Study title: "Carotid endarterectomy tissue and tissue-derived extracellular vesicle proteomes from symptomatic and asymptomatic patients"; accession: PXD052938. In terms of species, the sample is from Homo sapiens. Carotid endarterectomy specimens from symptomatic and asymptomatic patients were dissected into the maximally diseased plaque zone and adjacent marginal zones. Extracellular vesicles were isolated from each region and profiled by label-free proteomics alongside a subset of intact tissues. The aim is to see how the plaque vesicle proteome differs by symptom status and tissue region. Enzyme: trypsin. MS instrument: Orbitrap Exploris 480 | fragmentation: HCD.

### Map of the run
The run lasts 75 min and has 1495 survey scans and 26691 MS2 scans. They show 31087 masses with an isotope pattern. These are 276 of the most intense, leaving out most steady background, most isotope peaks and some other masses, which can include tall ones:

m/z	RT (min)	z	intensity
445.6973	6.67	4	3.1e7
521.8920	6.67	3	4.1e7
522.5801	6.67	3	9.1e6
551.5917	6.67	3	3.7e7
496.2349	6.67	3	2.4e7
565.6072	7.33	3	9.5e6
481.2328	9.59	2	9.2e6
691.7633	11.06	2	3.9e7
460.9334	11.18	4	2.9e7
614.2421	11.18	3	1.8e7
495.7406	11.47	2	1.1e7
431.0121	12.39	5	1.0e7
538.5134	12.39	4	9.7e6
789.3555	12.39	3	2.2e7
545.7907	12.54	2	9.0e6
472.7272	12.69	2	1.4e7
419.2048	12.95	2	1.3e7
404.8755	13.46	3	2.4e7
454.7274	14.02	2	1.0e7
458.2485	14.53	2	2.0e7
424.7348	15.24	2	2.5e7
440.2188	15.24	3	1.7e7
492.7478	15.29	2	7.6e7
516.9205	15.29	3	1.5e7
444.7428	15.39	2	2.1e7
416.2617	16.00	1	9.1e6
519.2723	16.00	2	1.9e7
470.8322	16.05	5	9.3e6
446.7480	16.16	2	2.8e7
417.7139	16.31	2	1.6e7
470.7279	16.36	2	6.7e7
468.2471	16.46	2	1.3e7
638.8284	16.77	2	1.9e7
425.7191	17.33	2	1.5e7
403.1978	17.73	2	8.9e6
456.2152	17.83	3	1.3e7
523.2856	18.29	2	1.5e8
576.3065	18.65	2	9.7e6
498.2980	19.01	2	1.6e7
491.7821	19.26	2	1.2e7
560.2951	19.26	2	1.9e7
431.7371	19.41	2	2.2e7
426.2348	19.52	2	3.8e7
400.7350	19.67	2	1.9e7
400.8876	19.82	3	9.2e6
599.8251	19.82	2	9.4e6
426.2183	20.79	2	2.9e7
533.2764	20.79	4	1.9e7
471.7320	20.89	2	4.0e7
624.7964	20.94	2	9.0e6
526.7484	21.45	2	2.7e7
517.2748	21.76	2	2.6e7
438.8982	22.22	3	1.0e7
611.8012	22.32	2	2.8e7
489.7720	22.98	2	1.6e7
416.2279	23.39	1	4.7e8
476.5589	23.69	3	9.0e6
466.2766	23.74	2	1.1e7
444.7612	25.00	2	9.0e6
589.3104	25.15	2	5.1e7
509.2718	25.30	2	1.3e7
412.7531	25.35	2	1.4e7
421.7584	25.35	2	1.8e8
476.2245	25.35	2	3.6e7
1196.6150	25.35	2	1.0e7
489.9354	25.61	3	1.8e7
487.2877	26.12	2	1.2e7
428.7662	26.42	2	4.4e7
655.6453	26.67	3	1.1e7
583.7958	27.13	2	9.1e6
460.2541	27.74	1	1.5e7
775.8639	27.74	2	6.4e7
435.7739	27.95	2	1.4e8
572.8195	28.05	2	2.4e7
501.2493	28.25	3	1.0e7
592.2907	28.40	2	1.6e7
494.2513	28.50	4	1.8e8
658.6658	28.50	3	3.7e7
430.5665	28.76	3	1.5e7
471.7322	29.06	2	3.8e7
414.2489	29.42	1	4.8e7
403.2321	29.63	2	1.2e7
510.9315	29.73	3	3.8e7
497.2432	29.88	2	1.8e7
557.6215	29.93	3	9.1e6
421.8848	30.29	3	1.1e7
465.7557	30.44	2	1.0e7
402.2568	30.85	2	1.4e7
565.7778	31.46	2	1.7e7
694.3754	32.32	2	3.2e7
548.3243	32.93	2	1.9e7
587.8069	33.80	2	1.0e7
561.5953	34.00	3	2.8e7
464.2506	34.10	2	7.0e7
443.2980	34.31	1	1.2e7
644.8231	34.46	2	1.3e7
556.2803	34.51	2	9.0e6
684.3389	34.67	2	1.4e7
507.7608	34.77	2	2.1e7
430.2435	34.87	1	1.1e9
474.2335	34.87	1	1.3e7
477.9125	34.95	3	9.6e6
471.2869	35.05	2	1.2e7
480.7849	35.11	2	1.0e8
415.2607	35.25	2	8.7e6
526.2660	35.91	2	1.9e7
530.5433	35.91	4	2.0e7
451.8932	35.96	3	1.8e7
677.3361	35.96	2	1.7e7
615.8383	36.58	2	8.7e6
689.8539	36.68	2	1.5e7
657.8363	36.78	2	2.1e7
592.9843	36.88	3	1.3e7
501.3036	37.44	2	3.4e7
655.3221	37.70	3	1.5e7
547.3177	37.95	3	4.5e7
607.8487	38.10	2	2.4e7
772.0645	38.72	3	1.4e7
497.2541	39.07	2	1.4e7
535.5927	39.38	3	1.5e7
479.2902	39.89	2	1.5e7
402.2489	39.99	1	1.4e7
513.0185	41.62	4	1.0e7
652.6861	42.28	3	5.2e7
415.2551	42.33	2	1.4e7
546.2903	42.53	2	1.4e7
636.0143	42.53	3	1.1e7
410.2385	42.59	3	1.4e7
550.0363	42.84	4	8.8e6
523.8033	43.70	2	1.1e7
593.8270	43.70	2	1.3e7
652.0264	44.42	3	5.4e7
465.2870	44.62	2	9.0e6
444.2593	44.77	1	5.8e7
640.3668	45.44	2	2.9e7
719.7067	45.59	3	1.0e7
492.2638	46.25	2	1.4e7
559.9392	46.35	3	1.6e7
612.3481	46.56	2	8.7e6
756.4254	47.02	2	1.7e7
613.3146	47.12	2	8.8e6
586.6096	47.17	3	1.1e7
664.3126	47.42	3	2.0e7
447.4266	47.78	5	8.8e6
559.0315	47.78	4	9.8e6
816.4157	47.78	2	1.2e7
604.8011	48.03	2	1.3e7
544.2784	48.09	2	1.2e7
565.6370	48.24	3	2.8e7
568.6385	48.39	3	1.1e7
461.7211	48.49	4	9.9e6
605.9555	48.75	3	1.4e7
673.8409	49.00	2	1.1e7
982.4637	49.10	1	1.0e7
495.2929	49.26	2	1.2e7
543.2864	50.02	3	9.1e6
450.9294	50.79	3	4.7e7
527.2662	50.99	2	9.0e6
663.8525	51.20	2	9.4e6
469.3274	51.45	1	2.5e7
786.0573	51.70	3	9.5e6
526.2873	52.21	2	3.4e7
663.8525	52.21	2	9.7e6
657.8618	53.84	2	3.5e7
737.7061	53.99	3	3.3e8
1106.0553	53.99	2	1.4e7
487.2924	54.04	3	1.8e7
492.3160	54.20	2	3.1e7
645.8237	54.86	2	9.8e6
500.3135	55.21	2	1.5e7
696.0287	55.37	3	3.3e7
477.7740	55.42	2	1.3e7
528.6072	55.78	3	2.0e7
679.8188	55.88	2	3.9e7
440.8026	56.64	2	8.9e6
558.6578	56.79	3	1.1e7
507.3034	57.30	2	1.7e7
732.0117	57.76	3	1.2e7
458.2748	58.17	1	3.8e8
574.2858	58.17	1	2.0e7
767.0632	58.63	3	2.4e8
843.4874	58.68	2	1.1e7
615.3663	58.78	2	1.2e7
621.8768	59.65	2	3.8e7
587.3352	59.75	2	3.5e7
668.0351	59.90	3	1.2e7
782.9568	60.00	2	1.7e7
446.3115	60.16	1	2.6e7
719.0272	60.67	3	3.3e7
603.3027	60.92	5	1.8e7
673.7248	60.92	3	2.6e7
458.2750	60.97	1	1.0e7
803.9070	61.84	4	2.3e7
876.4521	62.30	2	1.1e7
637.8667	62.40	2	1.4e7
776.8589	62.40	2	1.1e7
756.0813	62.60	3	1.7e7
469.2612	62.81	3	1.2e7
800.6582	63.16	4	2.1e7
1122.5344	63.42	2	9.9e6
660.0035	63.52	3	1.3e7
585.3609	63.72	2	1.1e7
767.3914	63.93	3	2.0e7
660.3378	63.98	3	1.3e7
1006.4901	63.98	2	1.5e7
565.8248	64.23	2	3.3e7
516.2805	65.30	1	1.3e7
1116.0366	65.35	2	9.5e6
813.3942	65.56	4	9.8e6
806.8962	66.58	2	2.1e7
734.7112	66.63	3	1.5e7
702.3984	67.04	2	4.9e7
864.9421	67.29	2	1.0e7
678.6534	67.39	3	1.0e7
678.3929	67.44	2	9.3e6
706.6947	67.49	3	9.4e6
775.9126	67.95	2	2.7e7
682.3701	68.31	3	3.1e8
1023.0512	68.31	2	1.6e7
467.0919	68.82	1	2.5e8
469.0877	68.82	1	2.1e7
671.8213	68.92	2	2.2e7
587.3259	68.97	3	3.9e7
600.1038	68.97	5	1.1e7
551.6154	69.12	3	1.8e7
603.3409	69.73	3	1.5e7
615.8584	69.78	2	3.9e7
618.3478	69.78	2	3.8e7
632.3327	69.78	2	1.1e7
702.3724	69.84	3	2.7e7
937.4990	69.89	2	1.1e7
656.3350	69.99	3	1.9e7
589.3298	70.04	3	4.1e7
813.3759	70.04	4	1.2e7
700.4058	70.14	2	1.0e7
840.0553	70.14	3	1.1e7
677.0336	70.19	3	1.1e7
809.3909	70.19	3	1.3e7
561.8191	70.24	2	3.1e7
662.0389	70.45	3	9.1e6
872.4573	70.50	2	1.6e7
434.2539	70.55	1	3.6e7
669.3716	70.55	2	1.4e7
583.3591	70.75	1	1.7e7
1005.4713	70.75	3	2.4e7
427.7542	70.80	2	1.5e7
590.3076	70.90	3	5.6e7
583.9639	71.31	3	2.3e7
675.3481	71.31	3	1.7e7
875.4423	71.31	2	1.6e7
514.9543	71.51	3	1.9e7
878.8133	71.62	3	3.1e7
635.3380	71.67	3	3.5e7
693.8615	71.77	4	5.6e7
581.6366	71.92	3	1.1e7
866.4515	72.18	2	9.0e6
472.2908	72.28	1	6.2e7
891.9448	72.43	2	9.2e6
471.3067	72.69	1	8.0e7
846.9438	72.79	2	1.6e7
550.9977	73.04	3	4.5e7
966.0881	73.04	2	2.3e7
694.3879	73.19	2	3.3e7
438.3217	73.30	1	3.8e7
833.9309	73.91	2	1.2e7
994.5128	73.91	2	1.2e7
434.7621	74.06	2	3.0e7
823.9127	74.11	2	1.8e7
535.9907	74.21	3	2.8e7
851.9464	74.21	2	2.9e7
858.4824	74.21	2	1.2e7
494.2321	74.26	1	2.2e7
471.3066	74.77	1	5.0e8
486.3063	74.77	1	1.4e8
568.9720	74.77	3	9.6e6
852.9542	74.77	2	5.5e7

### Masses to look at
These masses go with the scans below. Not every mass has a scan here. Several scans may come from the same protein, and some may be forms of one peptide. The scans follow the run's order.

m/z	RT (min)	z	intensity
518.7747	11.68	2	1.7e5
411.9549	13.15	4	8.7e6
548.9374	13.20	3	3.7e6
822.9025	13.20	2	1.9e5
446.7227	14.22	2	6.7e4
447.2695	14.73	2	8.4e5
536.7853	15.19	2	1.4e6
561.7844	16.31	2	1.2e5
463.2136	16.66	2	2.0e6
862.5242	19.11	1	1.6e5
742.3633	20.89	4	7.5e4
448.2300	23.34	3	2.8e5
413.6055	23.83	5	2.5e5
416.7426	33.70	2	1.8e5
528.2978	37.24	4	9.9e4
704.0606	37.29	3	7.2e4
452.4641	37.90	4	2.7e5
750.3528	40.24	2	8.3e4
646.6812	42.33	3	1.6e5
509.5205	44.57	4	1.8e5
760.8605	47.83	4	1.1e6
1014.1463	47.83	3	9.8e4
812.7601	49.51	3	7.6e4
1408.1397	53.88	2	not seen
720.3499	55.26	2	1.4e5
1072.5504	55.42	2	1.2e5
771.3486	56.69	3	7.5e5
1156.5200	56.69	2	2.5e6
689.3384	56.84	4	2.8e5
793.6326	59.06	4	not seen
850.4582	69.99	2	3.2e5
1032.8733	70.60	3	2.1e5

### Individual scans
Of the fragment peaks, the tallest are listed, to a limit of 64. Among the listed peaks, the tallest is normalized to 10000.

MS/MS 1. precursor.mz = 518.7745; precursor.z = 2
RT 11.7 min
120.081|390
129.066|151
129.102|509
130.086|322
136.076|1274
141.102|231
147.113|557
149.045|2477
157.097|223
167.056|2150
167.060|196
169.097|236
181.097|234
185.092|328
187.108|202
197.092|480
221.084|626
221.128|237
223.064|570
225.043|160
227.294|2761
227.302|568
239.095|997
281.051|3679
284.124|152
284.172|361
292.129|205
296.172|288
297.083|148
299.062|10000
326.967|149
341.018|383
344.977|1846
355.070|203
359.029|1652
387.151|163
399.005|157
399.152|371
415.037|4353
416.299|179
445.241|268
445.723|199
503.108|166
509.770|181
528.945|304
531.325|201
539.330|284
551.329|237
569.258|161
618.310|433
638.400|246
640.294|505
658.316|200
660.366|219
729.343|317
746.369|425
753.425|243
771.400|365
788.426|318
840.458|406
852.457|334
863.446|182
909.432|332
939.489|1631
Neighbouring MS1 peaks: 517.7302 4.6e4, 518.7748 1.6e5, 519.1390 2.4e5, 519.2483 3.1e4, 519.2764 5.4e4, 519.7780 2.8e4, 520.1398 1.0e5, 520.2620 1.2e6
Annotation:
147.113  y1 +K
416.299  y3 +LR
531.325  y4 +D
660.366  y5 +E
788.426  y6 +Q
445.241  y7²⁺ +T
445.723  b7²⁺
129.102  y1-H2O
130.086  y1-NH3
771.400  y6-NH3
221.128  a2
509.770  prec-H2O²⁺
120.081  Imm-F
Candidates:
  FTQEDLRK (90%)

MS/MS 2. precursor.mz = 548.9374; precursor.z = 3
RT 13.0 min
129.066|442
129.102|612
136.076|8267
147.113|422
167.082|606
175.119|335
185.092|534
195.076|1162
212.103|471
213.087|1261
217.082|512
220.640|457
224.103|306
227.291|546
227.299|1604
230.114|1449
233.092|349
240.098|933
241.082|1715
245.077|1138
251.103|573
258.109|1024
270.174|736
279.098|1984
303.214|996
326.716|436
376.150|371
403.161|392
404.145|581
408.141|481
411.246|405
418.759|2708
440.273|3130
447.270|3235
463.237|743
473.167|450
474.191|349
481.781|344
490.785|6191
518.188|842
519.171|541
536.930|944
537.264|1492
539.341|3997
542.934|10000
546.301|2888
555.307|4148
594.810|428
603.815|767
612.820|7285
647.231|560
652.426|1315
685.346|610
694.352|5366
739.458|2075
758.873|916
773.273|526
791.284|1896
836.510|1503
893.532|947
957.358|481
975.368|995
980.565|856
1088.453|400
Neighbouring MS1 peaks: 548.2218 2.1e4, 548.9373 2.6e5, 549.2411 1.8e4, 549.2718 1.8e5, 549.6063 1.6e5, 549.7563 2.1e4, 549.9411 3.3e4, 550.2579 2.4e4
Annotation:
147.113  y1 +K
303.214  y2 +R
440.273  y3 +H
220.640  y3²⁺
539.341  y4 +V
270.174  y4²⁺
652.426  y5 +I
326.716  y5²⁺
739.458  y6 +S
836.510  y7 +P
418.759  y7²⁺
893.532  y8 +G
447.270  y8²⁺
980.565  y9 +S
490.785  y9²⁺
555.307  y10²⁺ +E
612.820  y11²⁺ +D
694.352  y12²⁺ +Y
463.237  y12³⁺
758.873  y13²⁺ +E
258.109  b2 +QE
129.102  y1-H2O
481.781  y9-H2O²⁺
546.301  y10-H2O²⁺
603.815  y11-H2O²⁺
685.346  y12-H2O²⁺
240.098  b2-H2O
241.082  b2-NH3
403.161  b3-H2O
404.145  b3-NH3
518.188  b4-H2O
519.171  b4-NH3
647.231  b5-H2O
791.284  b7-H2O
975.368  b9-H2O
1088.453  b10-H2O
230.114  a2
542.934  prec-H2O³⁺
167.082  int PS-H2O
185.092  int PS
217.082  int ES
245.077  int DE
251.103  int YD-CO
279.098  int YD
408.141  int EYD
136.076  Imm-Y
Candidates:
  QEYDESGPSIVHRK (99%)

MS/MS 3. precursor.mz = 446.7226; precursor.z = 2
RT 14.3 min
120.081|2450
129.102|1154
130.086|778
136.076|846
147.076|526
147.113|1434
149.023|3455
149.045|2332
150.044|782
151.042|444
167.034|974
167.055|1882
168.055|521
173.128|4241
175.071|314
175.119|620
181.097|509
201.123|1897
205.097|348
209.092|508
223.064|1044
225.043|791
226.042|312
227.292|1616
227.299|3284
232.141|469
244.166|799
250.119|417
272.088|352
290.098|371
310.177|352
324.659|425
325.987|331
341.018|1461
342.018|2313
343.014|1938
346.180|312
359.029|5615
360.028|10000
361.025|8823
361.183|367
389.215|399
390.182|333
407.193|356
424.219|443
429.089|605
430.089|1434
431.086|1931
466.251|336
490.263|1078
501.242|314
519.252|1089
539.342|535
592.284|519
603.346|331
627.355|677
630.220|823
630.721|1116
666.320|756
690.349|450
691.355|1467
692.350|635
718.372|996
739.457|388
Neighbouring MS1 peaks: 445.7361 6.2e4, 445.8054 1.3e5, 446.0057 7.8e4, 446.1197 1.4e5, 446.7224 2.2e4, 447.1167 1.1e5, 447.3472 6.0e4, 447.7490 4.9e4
Annotation:
389.215  y3 +DRV
490.263  y4 +T
603.346  y5 +L
718.372  y6 +D
175.071  b2 +SS
290.098  b3 +D
272.088  b3-H2O
147.076  a2
Candidates:
  SSDLTDRV (60%)

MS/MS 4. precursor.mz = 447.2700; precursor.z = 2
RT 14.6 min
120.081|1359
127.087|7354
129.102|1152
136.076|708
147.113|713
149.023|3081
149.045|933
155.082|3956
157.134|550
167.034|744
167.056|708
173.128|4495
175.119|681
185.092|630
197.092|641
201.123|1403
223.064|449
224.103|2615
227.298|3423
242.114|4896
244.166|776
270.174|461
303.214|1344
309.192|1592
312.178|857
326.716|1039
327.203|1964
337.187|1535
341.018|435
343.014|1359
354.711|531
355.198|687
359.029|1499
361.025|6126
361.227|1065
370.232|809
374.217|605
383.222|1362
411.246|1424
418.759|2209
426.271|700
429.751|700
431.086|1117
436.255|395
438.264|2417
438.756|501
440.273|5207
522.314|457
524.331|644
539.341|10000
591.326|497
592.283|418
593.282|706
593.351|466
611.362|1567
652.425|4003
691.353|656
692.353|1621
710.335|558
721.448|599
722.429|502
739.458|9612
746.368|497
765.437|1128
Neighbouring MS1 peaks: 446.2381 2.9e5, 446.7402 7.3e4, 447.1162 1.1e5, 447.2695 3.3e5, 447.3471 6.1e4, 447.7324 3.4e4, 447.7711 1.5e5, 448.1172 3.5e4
Against scan 2, this peptide measures about 751.26 Da lighter. The peaks in common include scan 2's y2, y3, y4, y4²⁺, y5, y5²⁺, y6 and y7²⁺.
Annotation:
147.113  y1 +K
303.214  y2 +R
440.273  y3 +H
539.341  y4 +V
270.174  y4²⁺
652.425  y5 +I
326.716  y5²⁺
739.458  y6 +S
370.232  y6²⁺
418.759  y7²⁺ +P
155.082  b2 +GP
242.114  b3 +S
355.198  b4 +I
591.326  b6 +VH
374.217  b7²⁺ +R
129.102  y1-H2O
522.314  y4-NH3
721.448  y6-H2O
722.429  y6-NH3
361.227  y6-H2O²⁺
224.103  b3-H2O
337.187  b4-H2O
436.255  b5-H2O
127.087  a2
327.203  a4
438.264  prec-H2O²⁺
438.756  prec-NH3²⁺
173.128  int SI-CO
185.092  int PS
201.123  int SI
Candidates:
  GPSIVHRK (99%)

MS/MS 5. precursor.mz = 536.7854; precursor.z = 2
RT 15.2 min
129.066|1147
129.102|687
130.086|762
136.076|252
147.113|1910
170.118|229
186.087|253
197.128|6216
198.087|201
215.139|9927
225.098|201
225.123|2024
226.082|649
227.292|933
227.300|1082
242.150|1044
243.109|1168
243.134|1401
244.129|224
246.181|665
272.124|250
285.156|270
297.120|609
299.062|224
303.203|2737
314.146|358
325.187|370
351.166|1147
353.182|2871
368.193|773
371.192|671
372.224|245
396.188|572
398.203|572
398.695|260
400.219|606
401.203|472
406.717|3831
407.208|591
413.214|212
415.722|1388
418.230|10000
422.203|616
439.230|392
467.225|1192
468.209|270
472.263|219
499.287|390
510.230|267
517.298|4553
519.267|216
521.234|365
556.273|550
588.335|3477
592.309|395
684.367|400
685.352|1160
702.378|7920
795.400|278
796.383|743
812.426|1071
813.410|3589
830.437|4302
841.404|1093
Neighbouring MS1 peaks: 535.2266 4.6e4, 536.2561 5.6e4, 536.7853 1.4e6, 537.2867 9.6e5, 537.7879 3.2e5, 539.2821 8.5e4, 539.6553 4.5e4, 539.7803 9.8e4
Annotation:
147.113  y1 +K
418.230  y4 +PSS
517.298  y5 +V
588.335  y6 +A
472.263  y10²⁺
556.273  b6
129.102  y1-H2O
130.086  y1-NH3
400.219  y4-H2O
401.203  y4-NH3
499.287  y5-H2O
297.120  b3-H2O
467.225  b5-H2O
468.209  b5-NH3
242.150  int AVA
272.124  int PSS
371.192  int VPSS
Candidates:
  EGQAVAVPSSK (98%)

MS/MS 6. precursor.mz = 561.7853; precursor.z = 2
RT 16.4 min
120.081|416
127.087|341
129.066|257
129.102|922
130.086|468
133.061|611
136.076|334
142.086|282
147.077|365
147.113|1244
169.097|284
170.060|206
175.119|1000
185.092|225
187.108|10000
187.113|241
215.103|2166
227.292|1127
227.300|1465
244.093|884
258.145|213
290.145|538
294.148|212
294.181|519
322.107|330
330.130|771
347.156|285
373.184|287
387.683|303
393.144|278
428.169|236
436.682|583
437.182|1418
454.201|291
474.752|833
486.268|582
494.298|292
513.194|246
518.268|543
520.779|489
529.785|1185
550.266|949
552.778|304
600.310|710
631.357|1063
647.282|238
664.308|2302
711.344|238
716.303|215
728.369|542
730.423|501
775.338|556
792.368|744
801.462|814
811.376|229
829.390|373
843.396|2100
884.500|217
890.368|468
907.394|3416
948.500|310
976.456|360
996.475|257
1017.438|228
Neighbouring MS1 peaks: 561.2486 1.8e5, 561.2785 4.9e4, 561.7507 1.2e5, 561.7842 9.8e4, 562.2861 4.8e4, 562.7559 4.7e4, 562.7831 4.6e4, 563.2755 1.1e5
Annotation:
147.113  y1 +K
294.181  y2 +F
494.298  y4 +SL
631.357  y5 +H
730.423  y6 +V
801.462  y7 +A
948.500  y8 +M(ox)
474.752  y8²⁺
518.268  y9²⁺ +S
322.107  b3 +SSM(ox)
393.144  b4 +A
716.303  b7 +VHS
829.390  b8 +L
976.456  b9 +F
129.102  y1-H2O
130.086  y1-NH3
884.500  y8-CH4SO
486.268  y9-CH4SO²⁺
811.376  b8-H2O
147.077  a2
529.785  prec-CH4SO²⁺
552.778  prec-H2O²⁺
120.081  Imm-F
Candidates:
  SSM(ox)AVHSLFK (99%)
Further peaks fit a co-eluting peptide: DVDQNLM(ox)DR, 2+, precursor 561.25. Ions: y1 175.119, b2 215.103, y2 290.145, b3 330.130, y3 437.182, y4 550.266, y5 664.308, y6 792.368, y7 907.394

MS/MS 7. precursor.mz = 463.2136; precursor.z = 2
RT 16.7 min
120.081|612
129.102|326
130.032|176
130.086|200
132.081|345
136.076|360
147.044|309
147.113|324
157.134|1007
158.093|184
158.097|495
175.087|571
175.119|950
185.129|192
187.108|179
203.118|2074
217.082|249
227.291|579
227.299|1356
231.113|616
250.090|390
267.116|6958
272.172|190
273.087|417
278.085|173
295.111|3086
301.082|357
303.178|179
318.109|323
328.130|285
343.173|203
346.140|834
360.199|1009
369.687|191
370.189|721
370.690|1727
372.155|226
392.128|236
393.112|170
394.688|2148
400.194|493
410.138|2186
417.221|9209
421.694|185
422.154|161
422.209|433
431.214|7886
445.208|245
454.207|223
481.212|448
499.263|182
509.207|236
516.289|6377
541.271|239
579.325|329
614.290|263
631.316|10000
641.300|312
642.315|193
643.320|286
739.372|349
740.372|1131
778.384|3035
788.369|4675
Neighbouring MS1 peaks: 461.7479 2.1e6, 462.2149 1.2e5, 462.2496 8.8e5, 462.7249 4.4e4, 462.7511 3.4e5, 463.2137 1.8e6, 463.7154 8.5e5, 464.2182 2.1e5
Annotation:
175.119  y1 +R
303.178  y2 +Q
360.199  y3 +G
417.221  y4 +G
516.289  y5 +V
631.316  y6 +D
778.384  y7 +F
295.111  b2 +M(ox)F
410.138  b3 +D
509.207  b4 +V
158.093  y1-NH3
343.173  y3-NH3
400.194  y4-NH3
499.263  y5-NH3
614.290  y6-NH3
231.113  b2-CH4SO
346.140  b3-CH4SO
392.128  b3-H2O
445.208  b4-CH4SO
267.116  a2
481.212  a4
431.214  prec-CH4SO²⁺
454.207  prec-H2O²⁺
120.081  Imm-F
Candidates:
  M(ox)FDVGGQR (99%)

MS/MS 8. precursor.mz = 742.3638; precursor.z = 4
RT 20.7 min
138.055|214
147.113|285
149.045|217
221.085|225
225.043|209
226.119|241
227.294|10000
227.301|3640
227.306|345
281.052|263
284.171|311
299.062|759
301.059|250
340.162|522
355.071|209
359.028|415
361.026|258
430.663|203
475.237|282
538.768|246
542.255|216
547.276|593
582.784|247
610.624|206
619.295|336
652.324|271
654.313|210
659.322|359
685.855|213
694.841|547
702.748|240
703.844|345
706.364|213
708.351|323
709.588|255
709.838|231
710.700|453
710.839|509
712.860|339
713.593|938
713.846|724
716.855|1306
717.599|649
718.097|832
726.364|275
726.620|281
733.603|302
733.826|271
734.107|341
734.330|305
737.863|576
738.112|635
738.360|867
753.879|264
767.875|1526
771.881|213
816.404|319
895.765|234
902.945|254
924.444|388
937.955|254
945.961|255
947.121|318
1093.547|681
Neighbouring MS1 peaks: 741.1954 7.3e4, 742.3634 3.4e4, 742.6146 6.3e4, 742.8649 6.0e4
Annotation:
147.113  y1 +K
284.171  y2 +H
1093.547  y9
547.276  y9²⁺
716.855  y12²⁺ +PQN
945.961  y17²⁺
717.599  y26⁴⁺
652.324  b6
538.768  b10²⁺
703.844  b14²⁺
767.875  b15²⁺ +Q
816.404  b16²⁺ +P
771.881  y13-H2O²⁺
659.322  b13-H2O²⁺
694.841  b14-H2O²⁺
726.364  prec-CH4SO⁴⁺
737.863  prec-H2O⁴⁺
738.112  prec-NH3⁴⁺
340.162  int PQN
726.620  prec-CH4SO⁴⁺+i
738.360  prec-NH3⁴⁺+i
Candidates:
  VPGNFHVSTHSATAQPQNPDM(ox)THVIHK (90%)

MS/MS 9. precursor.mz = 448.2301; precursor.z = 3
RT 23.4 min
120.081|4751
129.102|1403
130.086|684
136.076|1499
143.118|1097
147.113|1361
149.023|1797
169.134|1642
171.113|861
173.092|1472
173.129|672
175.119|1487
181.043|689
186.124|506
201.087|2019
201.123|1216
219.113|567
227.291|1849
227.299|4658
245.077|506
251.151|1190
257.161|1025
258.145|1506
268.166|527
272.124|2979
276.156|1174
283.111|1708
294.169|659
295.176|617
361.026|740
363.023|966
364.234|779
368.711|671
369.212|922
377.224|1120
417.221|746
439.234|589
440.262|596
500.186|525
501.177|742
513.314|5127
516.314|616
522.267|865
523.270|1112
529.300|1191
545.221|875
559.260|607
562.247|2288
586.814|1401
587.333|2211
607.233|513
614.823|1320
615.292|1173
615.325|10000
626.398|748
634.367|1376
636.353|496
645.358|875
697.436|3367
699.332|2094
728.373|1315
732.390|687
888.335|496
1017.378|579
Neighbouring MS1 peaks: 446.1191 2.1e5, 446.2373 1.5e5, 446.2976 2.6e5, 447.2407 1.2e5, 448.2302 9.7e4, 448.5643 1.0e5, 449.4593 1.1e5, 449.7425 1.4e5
Annotation:
147.113  y1 +K
276.156  y2 +E
562.247  y5 +NGD
364.234  b3 +ILH
634.367  b6 +VNG
129.102  y1-H2O
130.086  y1-NH3
258.145  y2-H2O
545.221  y5-NH3
439.234  b8-H2O²⁺
120.081  Imm-F
Candidates:
  ILHVNGFNGDEK (99%)

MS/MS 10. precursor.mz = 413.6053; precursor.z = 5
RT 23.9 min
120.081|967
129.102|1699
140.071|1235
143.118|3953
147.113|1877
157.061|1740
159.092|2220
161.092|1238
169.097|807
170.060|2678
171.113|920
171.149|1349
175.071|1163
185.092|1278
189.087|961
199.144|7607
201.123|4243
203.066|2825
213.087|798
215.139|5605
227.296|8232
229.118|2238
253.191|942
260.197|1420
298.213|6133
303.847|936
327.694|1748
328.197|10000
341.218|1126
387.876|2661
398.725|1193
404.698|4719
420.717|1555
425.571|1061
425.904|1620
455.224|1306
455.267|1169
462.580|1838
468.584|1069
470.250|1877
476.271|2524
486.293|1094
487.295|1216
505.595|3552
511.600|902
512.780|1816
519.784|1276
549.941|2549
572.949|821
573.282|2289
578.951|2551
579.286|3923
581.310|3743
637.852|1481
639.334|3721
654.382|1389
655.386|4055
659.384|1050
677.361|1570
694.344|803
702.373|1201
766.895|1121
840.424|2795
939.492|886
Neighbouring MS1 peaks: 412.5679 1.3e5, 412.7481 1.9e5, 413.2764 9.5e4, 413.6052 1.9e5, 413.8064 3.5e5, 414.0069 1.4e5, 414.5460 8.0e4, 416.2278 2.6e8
Annotation:
147.113  y1 +K
659.384  y5
398.725  y6²⁺ +H
455.267  y7²⁺ +L
303.847  y7³⁺
512.780  y8²⁺ +D
581.310  y9²⁺ +H
387.876  y9³⁺
637.852  y10²⁺ +I
425.571  y10³⁺
702.373  y11²⁺ +E
468.584  y11³⁺
766.895  y12²⁺ +E
511.600  y12³⁺
549.941  y13³⁺ +D
578.951  y14³⁺ +S
229.118  b2 +VE
129.102  y1-H2O
201.123  a2
425.904  y10³⁺+i
579.286  y14³⁺+i
Candidates:
  VETSDEEIHDLHQRIDK (99%)

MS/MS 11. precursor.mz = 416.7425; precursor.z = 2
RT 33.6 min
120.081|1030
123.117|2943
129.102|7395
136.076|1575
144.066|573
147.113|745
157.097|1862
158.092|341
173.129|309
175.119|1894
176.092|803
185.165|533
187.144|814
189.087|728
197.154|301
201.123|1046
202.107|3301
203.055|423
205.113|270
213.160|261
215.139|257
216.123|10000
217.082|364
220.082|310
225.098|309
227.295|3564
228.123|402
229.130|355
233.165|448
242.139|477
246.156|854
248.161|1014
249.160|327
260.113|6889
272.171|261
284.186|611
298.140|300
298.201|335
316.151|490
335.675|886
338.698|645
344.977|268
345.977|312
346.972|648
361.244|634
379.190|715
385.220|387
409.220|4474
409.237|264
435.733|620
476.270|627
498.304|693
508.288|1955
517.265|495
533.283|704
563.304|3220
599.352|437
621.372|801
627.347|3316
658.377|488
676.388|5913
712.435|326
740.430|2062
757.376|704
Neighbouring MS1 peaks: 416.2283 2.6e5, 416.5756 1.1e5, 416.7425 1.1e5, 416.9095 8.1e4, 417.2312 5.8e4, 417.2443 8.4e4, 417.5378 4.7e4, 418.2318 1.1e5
Annotation:
147.113  y1 +K
248.161  y2 +T
361.244  y3 +L
476.270  y4 +D
563.304  y5 +S
676.388  y6 +L
338.698  y6²⁺
157.097  b2 +GV
658.377  y6-H2O
129.102  a2
298.140  int LSD-H2O
316.151  int LSD
Candidates:
  GVLSDLTK (99%)
Further peaks fit a co-eluting peptide: VRELELVYAR, 3+, precursor 416.58. Ions: y1 175.119, y2 246.156, b3 385.220, y3 409.220, b4 498.304, y4 508.288, y5 621.372, b5 627.347, b6 740.430

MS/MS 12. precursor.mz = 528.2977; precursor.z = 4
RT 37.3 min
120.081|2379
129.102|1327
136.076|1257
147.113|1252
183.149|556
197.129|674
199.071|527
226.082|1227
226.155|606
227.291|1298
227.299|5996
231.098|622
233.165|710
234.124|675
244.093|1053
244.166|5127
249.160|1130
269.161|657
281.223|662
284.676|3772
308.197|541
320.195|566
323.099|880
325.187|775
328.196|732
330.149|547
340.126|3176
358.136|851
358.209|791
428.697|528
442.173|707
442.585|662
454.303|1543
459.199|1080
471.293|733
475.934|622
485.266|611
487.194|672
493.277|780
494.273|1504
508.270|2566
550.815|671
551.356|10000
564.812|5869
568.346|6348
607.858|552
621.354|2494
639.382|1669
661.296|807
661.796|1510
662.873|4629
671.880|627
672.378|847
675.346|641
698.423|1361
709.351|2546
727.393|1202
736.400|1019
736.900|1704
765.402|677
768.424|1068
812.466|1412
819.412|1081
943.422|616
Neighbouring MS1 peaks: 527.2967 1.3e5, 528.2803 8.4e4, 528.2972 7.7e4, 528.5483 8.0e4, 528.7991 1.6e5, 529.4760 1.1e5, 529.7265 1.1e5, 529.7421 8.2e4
Annotation:
147.113  y1 +K
244.166  y2 +P
358.209  y3 +N
471.293  y4 +L
568.346  y5 +P
284.676  y5²⁺
639.382  y6 +A
320.195  y6²⁺
768.424  y7 +E
819.412  b7
508.270  b9²⁺ +PV
564.812  b10²⁺ +L
621.354  b11²⁺ +L
671.880  b12²⁺ +T
736.400  b13²⁺ +E
129.102  y1-H2O
226.155  y2-H2O
120.081  b2-NH3²⁺
662.873  b12-H2O²⁺
727.393  b13-H2O²⁺
197.129  int PV
231.098  int TE
325.187  int PLN
672.378  b12²⁺+i
736.900  b13²⁺+i
Candidates:
  RVAPEEHPVLLTEAPLNPK (99%)

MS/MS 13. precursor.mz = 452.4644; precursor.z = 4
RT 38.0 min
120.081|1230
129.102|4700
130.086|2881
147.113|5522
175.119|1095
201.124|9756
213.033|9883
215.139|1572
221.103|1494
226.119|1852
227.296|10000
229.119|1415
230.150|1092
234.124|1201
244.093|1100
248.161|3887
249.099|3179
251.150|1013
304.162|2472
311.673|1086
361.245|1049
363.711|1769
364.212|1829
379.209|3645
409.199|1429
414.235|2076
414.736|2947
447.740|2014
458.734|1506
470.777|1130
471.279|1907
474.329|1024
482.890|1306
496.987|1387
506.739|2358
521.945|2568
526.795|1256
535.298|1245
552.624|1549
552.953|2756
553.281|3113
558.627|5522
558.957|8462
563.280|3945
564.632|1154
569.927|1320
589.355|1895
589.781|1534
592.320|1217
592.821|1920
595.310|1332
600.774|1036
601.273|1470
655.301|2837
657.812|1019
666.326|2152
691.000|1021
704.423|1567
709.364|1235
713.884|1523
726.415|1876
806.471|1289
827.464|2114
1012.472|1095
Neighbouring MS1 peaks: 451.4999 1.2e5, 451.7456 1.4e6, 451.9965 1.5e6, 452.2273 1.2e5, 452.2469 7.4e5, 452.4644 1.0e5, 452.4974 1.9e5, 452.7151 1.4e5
Annotation:
175.119  y1 +R
304.162  y2 +E
409.199  y7²⁺
458.734  y8²⁺ +V
589.781  y10²⁺ +FD
655.301  y11²⁺ +M
482.890  y12³⁺ +H
569.927  y14³⁺ +NF
120.081  Imm-F
Candidates:
  VNFHMFDVGGQRDER (90%)
Further peaks fit a co-eluting peptide: LQHLENELTHDIITK, 4+, precursor 451.75. Ions: y1 147.113, y2 248.161, y3 361.245, b3 379.209, y4 474.329, y5 589.355, y6 726.415, y7 827.464

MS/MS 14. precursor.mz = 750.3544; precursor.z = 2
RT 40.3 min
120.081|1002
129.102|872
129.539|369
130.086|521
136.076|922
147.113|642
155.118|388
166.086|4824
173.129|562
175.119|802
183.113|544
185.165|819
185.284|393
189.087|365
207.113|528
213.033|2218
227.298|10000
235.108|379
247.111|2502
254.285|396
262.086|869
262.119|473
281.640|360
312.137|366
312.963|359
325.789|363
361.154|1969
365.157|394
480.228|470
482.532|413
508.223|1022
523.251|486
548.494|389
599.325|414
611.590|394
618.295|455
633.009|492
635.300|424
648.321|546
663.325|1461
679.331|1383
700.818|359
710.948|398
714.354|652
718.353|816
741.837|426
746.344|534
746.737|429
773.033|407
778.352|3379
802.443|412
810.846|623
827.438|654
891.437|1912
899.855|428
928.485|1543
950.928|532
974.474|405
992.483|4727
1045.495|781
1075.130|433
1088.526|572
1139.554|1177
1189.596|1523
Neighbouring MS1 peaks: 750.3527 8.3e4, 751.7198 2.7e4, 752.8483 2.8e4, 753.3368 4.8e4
Annotation:
175.119  y1 +R
663.325  y6
778.352  y7 +D
891.437  y8 +I
992.483  y9 +T
1139.554  y10 +F
700.818  y12²⁺ +M(ox)N
247.111  b2 +VM(ox)
361.154  b3 +N
508.223  b4 +F
599.325  y6-CH4SO
714.354  y7-CH4SO
827.438  y8-CH4SO
928.485  y9-CH4SO
974.474  y9-H2O
1189.596  y11-CH4SO
618.295  y11-H2O²⁺
183.113  b2-CH4SO
480.228  a4
718.353  prec-CH4SO²⁺
741.837  prec-NH3²⁺
262.086  int GM(ox)G
120.081  Imm-F
Candidates:
  VM(ox)NFTIDGM(ox)GNLR (99%)

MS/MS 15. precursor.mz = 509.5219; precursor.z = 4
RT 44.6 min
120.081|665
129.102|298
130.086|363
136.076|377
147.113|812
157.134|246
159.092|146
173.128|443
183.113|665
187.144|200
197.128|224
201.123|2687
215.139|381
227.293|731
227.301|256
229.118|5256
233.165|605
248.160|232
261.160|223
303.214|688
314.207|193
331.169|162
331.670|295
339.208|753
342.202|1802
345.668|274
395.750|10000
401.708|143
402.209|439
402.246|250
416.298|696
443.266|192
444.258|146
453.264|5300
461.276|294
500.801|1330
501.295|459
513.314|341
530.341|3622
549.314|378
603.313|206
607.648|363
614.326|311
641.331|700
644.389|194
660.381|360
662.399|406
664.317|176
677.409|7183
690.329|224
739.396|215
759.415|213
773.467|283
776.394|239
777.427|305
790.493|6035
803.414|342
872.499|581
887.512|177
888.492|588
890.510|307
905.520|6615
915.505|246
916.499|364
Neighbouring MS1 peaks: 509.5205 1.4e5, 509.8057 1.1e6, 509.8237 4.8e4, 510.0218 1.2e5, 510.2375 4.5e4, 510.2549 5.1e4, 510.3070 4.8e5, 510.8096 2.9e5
Annotation:
147.113  y1 +K
303.214  y2 +R
614.326  y10²⁺
739.396  y12²⁺ +HI
607.648  y15³⁺ +DVE
641.331  y16³⁺ +T
215.139  b2 +IT
129.102  y1-H2O
130.086  y1-NH3
197.128  b2-H2O
187.144  a2
120.081  Imm-F
136.076  Imm-Y
Candidates:
  ITDVEHITGLSFYQQRK (90%)

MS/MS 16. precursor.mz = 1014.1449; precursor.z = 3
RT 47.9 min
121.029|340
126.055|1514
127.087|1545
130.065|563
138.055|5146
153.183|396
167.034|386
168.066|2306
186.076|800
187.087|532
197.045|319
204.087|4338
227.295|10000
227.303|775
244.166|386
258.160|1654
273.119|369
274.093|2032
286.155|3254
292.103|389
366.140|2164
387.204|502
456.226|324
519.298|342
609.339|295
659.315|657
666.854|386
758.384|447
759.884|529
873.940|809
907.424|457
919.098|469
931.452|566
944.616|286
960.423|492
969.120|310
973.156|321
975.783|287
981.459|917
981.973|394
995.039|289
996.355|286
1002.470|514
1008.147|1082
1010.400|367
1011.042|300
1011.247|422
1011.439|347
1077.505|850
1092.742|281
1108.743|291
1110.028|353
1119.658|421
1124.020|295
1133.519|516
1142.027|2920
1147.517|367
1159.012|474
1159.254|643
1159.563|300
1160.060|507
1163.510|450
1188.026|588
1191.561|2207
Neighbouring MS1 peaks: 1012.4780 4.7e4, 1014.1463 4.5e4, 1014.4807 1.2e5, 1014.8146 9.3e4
Annotation:
244.166  y2 +PK
519.298  y4 +M(ox)K
609.339  y10²⁺
666.854  y11²⁺ +D
759.884  y13²⁺ +AD
873.940  y15²⁺ +LD
931.452  y16²⁺ +D
1077.505  y18²⁺ +EY
1142.027  y19²⁺ +E
1191.561  y20²⁺ +V
919.098  y24³⁺
286.155  b2 +VW
387.204  b3 +T
659.315  b6 +SGQ
758.384  b7 +V
1147.517  b20²⁺
1110.028  y19-CH4SO²⁺
1133.519  y19-NH3²⁺
1159.563  y20-CH4SO²⁺
456.226  b4-H2O
258.160  a2
1008.147  prec-H2O³⁺
273.119  int SGQ
1160.060  y20-CH4SO²⁺+i
Candidates:
  VWTSGQVEEYDLDADDINSRVEM(ox)KPK (99%)

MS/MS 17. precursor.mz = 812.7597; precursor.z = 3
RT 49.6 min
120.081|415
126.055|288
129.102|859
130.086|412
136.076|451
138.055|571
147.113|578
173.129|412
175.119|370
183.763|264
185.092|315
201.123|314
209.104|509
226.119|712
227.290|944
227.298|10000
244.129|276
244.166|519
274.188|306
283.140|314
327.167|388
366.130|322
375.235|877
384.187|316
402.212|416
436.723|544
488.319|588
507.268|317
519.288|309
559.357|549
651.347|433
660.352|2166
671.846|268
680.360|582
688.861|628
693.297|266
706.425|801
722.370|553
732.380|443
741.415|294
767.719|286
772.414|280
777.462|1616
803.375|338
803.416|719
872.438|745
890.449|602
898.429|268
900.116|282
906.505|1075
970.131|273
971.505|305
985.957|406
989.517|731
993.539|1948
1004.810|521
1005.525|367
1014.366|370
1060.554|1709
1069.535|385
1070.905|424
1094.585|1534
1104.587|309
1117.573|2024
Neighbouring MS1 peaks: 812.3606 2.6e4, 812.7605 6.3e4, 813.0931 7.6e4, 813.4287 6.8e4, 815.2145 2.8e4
Annotation:
175.119  y1 +R
274.188  y2 +V
375.235  y3 +T
488.319  y4 +I
559.357  y5 +A
706.425  y6 +F
777.462  y7 +A
906.505  y8 +E
993.539  y9 +S
1094.585  y10 +T
660.352  y12²⁺ +PQ
688.861  y13²⁺ +G
209.104  b2 +AH
507.268  b5 +LQG
732.380  b8 +PAG
803.416  b9 +A
402.212  b9²⁺
890.449  b10 +S
989.517  b11 +V
1060.554  b12 +A
1117.573  b13 +G
671.846  b15²⁺ +PQ
722.370  b16²⁺ +T
651.347  y12-H2O²⁺
872.438  b10-H2O
436.723  b10-H2O²⁺
971.505  b11-H2O
173.129  int TV-CO
201.123  int TV
226.119  int PQ
283.140  int QGP
327.167  int PQT
384.187  int GPQT
120.081  Imm-F
Candidates:
  AHLQGPAGASVAGPQTSEAFAITVR (99%)

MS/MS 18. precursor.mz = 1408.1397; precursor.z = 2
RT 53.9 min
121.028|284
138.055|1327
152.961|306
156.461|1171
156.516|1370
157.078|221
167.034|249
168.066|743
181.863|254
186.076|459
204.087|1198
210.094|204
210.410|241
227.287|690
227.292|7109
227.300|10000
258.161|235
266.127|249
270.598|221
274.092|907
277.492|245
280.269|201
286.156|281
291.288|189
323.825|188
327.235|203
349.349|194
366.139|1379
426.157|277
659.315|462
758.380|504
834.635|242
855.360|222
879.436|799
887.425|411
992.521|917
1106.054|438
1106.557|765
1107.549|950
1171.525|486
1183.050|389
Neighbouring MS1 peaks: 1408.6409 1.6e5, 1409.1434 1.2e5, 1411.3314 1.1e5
Relative to scan 16, this peptide measures about 225.15 Da lighter. Recurring here: that scan's b2, b6 and b7.
Annotation:
879.436  y7
992.521  y8 +I
1107.549  y9 +D
1171.525  y20²⁺
286.156  b2 +VW
659.315  b6
758.380  b7 +V
887.425  b8 +E
258.161  a2
Candidates:
  VWTSGQVEEYDLDADDINSRVEM(ox)K (90%)

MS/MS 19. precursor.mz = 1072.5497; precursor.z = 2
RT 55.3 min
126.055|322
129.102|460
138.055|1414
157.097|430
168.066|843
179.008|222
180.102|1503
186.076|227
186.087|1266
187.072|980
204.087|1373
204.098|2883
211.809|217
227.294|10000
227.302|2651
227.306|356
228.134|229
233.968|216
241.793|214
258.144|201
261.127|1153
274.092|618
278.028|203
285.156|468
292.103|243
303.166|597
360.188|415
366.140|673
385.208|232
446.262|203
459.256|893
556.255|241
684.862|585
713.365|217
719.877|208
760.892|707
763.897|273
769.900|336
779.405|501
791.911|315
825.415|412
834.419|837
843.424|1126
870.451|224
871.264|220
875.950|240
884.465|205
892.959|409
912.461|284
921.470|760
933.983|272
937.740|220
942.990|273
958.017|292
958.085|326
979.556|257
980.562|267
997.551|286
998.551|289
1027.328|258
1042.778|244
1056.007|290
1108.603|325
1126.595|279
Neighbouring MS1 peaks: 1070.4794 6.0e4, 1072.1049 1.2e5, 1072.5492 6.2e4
Annotation:
204.098  y2 +QG
303.166  y3 +V
360.188  y4 +G
459.256  y5 +V
261.127  b2 +LM(ox)
997.551  b8
1126.595  b9 +E
684.862  b11²⁺ +LE
843.424  b14²⁺ +STE
892.959  b15²⁺ +V
921.470  b16²⁺ +G
186.087  y2-H2O
187.072  y2-NH3
285.156  y3-H2O
933.983  y17-NH3²⁺
769.900  b13-H2O²⁺
834.419  b14-H2O²⁺
912.461  b16-H2O²⁺
385.208  int EVGV
998.551  b8+i
Candidates:
  LM(ox)PLLRQEELESTEVGVQG (90%)

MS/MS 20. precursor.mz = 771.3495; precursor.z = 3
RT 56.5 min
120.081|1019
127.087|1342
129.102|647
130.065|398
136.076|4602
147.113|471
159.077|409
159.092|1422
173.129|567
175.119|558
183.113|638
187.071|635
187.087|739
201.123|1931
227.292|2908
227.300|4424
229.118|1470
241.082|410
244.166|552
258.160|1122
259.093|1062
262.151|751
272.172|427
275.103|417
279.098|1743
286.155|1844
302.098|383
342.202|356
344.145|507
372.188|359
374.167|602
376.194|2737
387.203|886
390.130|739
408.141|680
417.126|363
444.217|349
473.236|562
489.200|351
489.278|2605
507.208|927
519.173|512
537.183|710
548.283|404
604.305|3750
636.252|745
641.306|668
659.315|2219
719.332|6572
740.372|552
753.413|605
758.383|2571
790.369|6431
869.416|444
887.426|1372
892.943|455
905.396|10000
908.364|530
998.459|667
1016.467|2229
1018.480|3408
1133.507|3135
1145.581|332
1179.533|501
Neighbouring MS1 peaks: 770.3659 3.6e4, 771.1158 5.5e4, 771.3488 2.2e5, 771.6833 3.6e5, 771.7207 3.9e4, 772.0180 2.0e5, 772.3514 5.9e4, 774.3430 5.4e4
Compared with scan 18, the neutral mass is about 503.24 Da lighter. Recurring here: scan 18's b2, b6, b7 and b8. Shifted by that mass: scan 18's y7 to 376.194 (y3 here), y8 to 489.278 (y4 here), y9 to 604.305 (y5 here).
Annotation:
175.119  y1 +R
262.151  y2 +S
376.194  y3 +N
489.278  y4 +I
604.305  y5 +D
719.332  y6 +D
790.369  y7 +A
905.396  y8 +D
1018.480  y9 +L
1133.507  y10 +D
286.155  b2 +VW
387.203  b3 +T
659.315  b6 +SGQ
758.383  b7 +V
887.426  b8 +E
1016.467  b9 +E
1179.533  b10 +Y
641.306  b6-H2O
740.372  b7-H2O
869.416  b8-H2O
998.459  b9-H2O
258.160  a2
159.077  int DA-CO
187.071  int DA
201.123  int VE-CO
229.118  int VE
241.082  int EE-H2O
259.093  int EE
279.098  int YD
302.098  int DAD
344.145  int DLD
372.188  int SGQV
374.167  int TSGQ
390.130  int EYD-H2O
408.141  int EYD
417.126  int DADD
507.208  int YDLD
537.183  int EEYD
136.076  Imm-Y
159.092  Imm-W
Candidates:
  VWTSGQVEEYDLDADDINSR (99%)

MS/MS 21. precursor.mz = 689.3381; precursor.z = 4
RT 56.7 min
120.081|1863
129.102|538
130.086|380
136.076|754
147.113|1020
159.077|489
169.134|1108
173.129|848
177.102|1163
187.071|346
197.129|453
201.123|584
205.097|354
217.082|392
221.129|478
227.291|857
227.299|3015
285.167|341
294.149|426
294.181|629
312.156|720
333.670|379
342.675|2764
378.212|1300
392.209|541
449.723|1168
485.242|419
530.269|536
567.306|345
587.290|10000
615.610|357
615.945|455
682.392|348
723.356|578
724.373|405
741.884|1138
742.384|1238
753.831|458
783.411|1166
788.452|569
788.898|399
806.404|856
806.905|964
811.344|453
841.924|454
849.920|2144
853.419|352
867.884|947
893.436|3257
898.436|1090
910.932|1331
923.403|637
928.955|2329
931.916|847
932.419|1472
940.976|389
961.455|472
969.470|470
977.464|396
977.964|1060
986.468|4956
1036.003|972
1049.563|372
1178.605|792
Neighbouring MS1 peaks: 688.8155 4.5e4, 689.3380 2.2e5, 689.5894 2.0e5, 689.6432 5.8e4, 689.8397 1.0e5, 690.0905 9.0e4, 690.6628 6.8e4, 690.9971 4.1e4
Annotation:
147.113  y1 +K
294.181  y2 +F
741.884  y11²⁺
806.404  y12²⁺ +E
849.920  y13²⁺ +S
893.436  y14²⁺ +S
928.955  y15²⁺ +A
986.468  y16²⁺ +D
1036.003  y17²⁺ +V
723.356  y18³⁺ +P
285.167  b2 +RQ
530.269  b5 +TSG
587.290  b6 +G
294.149  b6²⁺
342.675  b7²⁺ +P
783.411  b8 +V
392.209  b8²⁺
898.436  b9 +D
449.723  b9²⁺
969.470  b10 +A
485.242  b10²⁺
129.102  y1-H2O
130.086  y1-NH3
977.464  y16-H2O²⁺
977.964  y16-NH3²⁺
333.670  b7-H2O²⁺
159.077  int AS
169.134  int PV-CO
187.071  int DA
197.129  int PV
217.082  int SE
312.156  int PVD
120.081  Imm-F
136.076  Imm-Y
742.384  y11²⁺+i
806.905  y12²⁺+i
Candidates:
  RQTSGGPVDASSEYQQELERELFK (99%)

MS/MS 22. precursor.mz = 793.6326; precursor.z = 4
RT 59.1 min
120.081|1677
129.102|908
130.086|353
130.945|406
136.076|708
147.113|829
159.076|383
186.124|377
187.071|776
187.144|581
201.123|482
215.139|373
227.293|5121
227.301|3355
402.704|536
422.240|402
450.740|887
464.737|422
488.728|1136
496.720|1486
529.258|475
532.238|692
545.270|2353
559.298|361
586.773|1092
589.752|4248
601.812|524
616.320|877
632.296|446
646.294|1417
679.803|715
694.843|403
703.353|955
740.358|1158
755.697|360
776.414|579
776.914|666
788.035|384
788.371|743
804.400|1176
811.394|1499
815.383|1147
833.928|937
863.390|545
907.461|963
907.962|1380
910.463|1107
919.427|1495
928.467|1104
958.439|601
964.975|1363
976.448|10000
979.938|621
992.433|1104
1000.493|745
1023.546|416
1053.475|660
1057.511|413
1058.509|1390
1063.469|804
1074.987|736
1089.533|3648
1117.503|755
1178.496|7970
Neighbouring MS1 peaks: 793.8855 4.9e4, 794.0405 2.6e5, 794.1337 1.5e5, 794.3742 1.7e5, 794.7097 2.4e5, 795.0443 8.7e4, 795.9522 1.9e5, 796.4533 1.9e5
Annotation:
147.113  y1 +K
740.358  y7
811.394  y8 +A
910.463  y9 +V
1023.546  y10 +L
776.414  y15²⁺
833.928  y16²⁺ +D
907.461  y17²⁺ +F
964.975  y18²⁺ +D
1000.493  y19²⁺ +A
815.383  b8
928.467  b9 +L
464.737  b9²⁺
1057.511  b10 +E
529.258  b10²⁺
586.773  b11²⁺ +D
679.803  b13²⁺ +AD
1074.987  b20²⁺
129.102  y1-H2O
130.086  y1-NH3
186.124  y2-H2O
120.081  Imm-F
136.076  Imm-Y
776.914  y15²⁺+i
907.962  y17²⁺+i
Candidates:
  FGAFHSPALEDADFDGKPM(ox)VLVAGQYSTGK (90%)

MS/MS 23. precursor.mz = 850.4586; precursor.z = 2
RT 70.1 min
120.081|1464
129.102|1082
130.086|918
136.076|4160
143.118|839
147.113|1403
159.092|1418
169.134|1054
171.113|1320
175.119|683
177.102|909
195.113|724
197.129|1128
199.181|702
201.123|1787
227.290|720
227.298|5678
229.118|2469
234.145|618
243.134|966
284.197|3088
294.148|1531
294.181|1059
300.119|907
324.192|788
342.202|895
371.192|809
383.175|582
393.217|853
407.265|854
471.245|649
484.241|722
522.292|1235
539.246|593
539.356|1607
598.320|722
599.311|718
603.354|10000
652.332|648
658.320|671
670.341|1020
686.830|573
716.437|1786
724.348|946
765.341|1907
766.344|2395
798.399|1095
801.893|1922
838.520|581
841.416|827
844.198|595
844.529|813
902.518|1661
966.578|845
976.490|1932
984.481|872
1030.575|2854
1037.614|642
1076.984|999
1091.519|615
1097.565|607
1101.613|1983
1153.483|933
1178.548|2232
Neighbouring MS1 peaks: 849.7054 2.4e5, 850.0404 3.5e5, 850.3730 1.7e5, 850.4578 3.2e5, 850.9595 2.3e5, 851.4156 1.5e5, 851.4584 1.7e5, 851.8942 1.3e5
Annotation:
147.113  y1 +K
294.148  y2 +M(ox)
393.217  y3 +V
603.354  y5 +PL
716.437  y6 +I
902.518  y7 +W
1030.575  y9 +GA
1101.613  y10 +A
229.118  b2 +EV
342.202  b3 +L
471.245  b4 +E
670.341  b6 +QA
798.399  b8 +GA
984.481  b9 +W
1097.565  b10 +I
129.102  y1-H2O
130.086  y1-NH3
539.356  y5-CH4SO
838.520  y7-CH4SO
966.578  y9-CH4SO
1037.614  y10-CH4SO
324.192  b3-H2O
652.332  b6-H2O
201.123  a2
243.134  int LE
371.192  int LEQ
159.092  Imm-W
Candidates:
  EVLEQAGAWIPLVM(ox)K (99%)

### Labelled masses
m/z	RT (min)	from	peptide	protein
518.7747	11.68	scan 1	FTQEDLRK	CSPG4
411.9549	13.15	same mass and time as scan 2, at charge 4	QEYDESGPSIVHRK	ACTB (or a close relative)
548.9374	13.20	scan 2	QEYDESGPSIVHRK	ACTB (or a close relative)
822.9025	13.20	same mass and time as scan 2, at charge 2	QEYDESGPSIVHRK	ACTB (or a close relative)
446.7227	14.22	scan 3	SSDLTDRV (uncertain)	AQP1, if the peptide is right
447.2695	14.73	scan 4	GPSIVHRK	ACTB (or a close relative)
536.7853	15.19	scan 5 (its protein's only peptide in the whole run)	EGQAVAVPSSK	BNC2 (rests on one peptide)
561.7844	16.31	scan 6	SSM(ox)AVHSLFK	CD109
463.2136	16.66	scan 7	M(ox)FDVGGQR	GNAS (or a close relative)
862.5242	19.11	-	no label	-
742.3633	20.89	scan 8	VPGNFHVSTHSATAQPQNPDM(ox)THVIHK	ERGIC1
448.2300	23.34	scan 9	ILHVNGFNGDEK	a variant or close relative of GNAS
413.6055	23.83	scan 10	VETSDEEIHDLHQRIDK	EPHX1
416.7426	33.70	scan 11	GVLSDLTK	TSPAN14
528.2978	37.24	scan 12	RVAPEEHPVLLTEAPLNPK	ACTB (or a close relative)
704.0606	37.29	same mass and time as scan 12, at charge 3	RVAPEEHPVLLTEAPLNPK	ACTB (or a close relative)
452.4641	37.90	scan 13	VNFHMFDVGGQRDER	GNAS (or a close relative)
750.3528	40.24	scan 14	VM(ox)NFTIDGM(ox)GNLR	SGCD
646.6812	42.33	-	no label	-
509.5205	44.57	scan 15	ITDVEHITGLSFYQQRK	ENPP1
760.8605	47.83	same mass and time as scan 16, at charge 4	VWTSGQVEEYDLDADDINSRVEM(ox)KPK	AQP1
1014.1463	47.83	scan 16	VWTSGQVEEYDLDADDINSRVEM(ox)KPK	AQP1
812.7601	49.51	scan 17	AHLQGPAGASVAGPQTSEAFAITVR	CSPG4
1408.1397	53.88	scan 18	VWTSGQVEEYDLDADDINSRVEM(ox)K	AQP1
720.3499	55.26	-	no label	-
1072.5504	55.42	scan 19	LM(ox)PLLRQEELESTEVGVQG	EHD2
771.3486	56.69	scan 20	VWTSGQVEEYDLDADDINSR	AQP1
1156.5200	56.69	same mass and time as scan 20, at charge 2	VWTSGQVEEYDLDADDINSR	AQP1
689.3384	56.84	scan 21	RQTSGGPVDASSEYQQELERELFK	ATP5PF
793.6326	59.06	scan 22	FGAFHSPALEDADFDGKPM(ox)VLVAGQYSTGK	EHD2
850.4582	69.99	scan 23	EVLEQAGAWIPLVM(ox)K	SFRP2
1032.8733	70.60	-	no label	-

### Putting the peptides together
- Scans 1 and 17: 2 peptides of Chondroitin sulfate proteoglycan 4 (CSPG4, Q6UVK1). These scans cover residues 1081-1088 and 1802-1826 of its 2322 residues.
- Scans 2, 4 and 12: 3 peptides of Actin, cytoplasmic 1 (ACTB, P60709). These scans cover residues 95-113 and 360-373 of its 375 residues. Each could also come from a close relative.
- Scans 7, 9 and 13: 3 peptides of Guanine nucleotide-binding protein G(s) subunit alpha isoforms short (GNAS, P63092) or of its close relatives.
- Scans 16, 18 and 20: 3 peptides of Aquaporin-1 (AQP1, P29972). These scans cover residues 244-269 of its 269 residues. Scan 3 may belong here too.
- Scans 19 and 22: 2 peptides of EH domain-containing protein 2 (EHD2, Q9NZN4). These scans cover residues 42-71 and 393-411 of its 543 residues.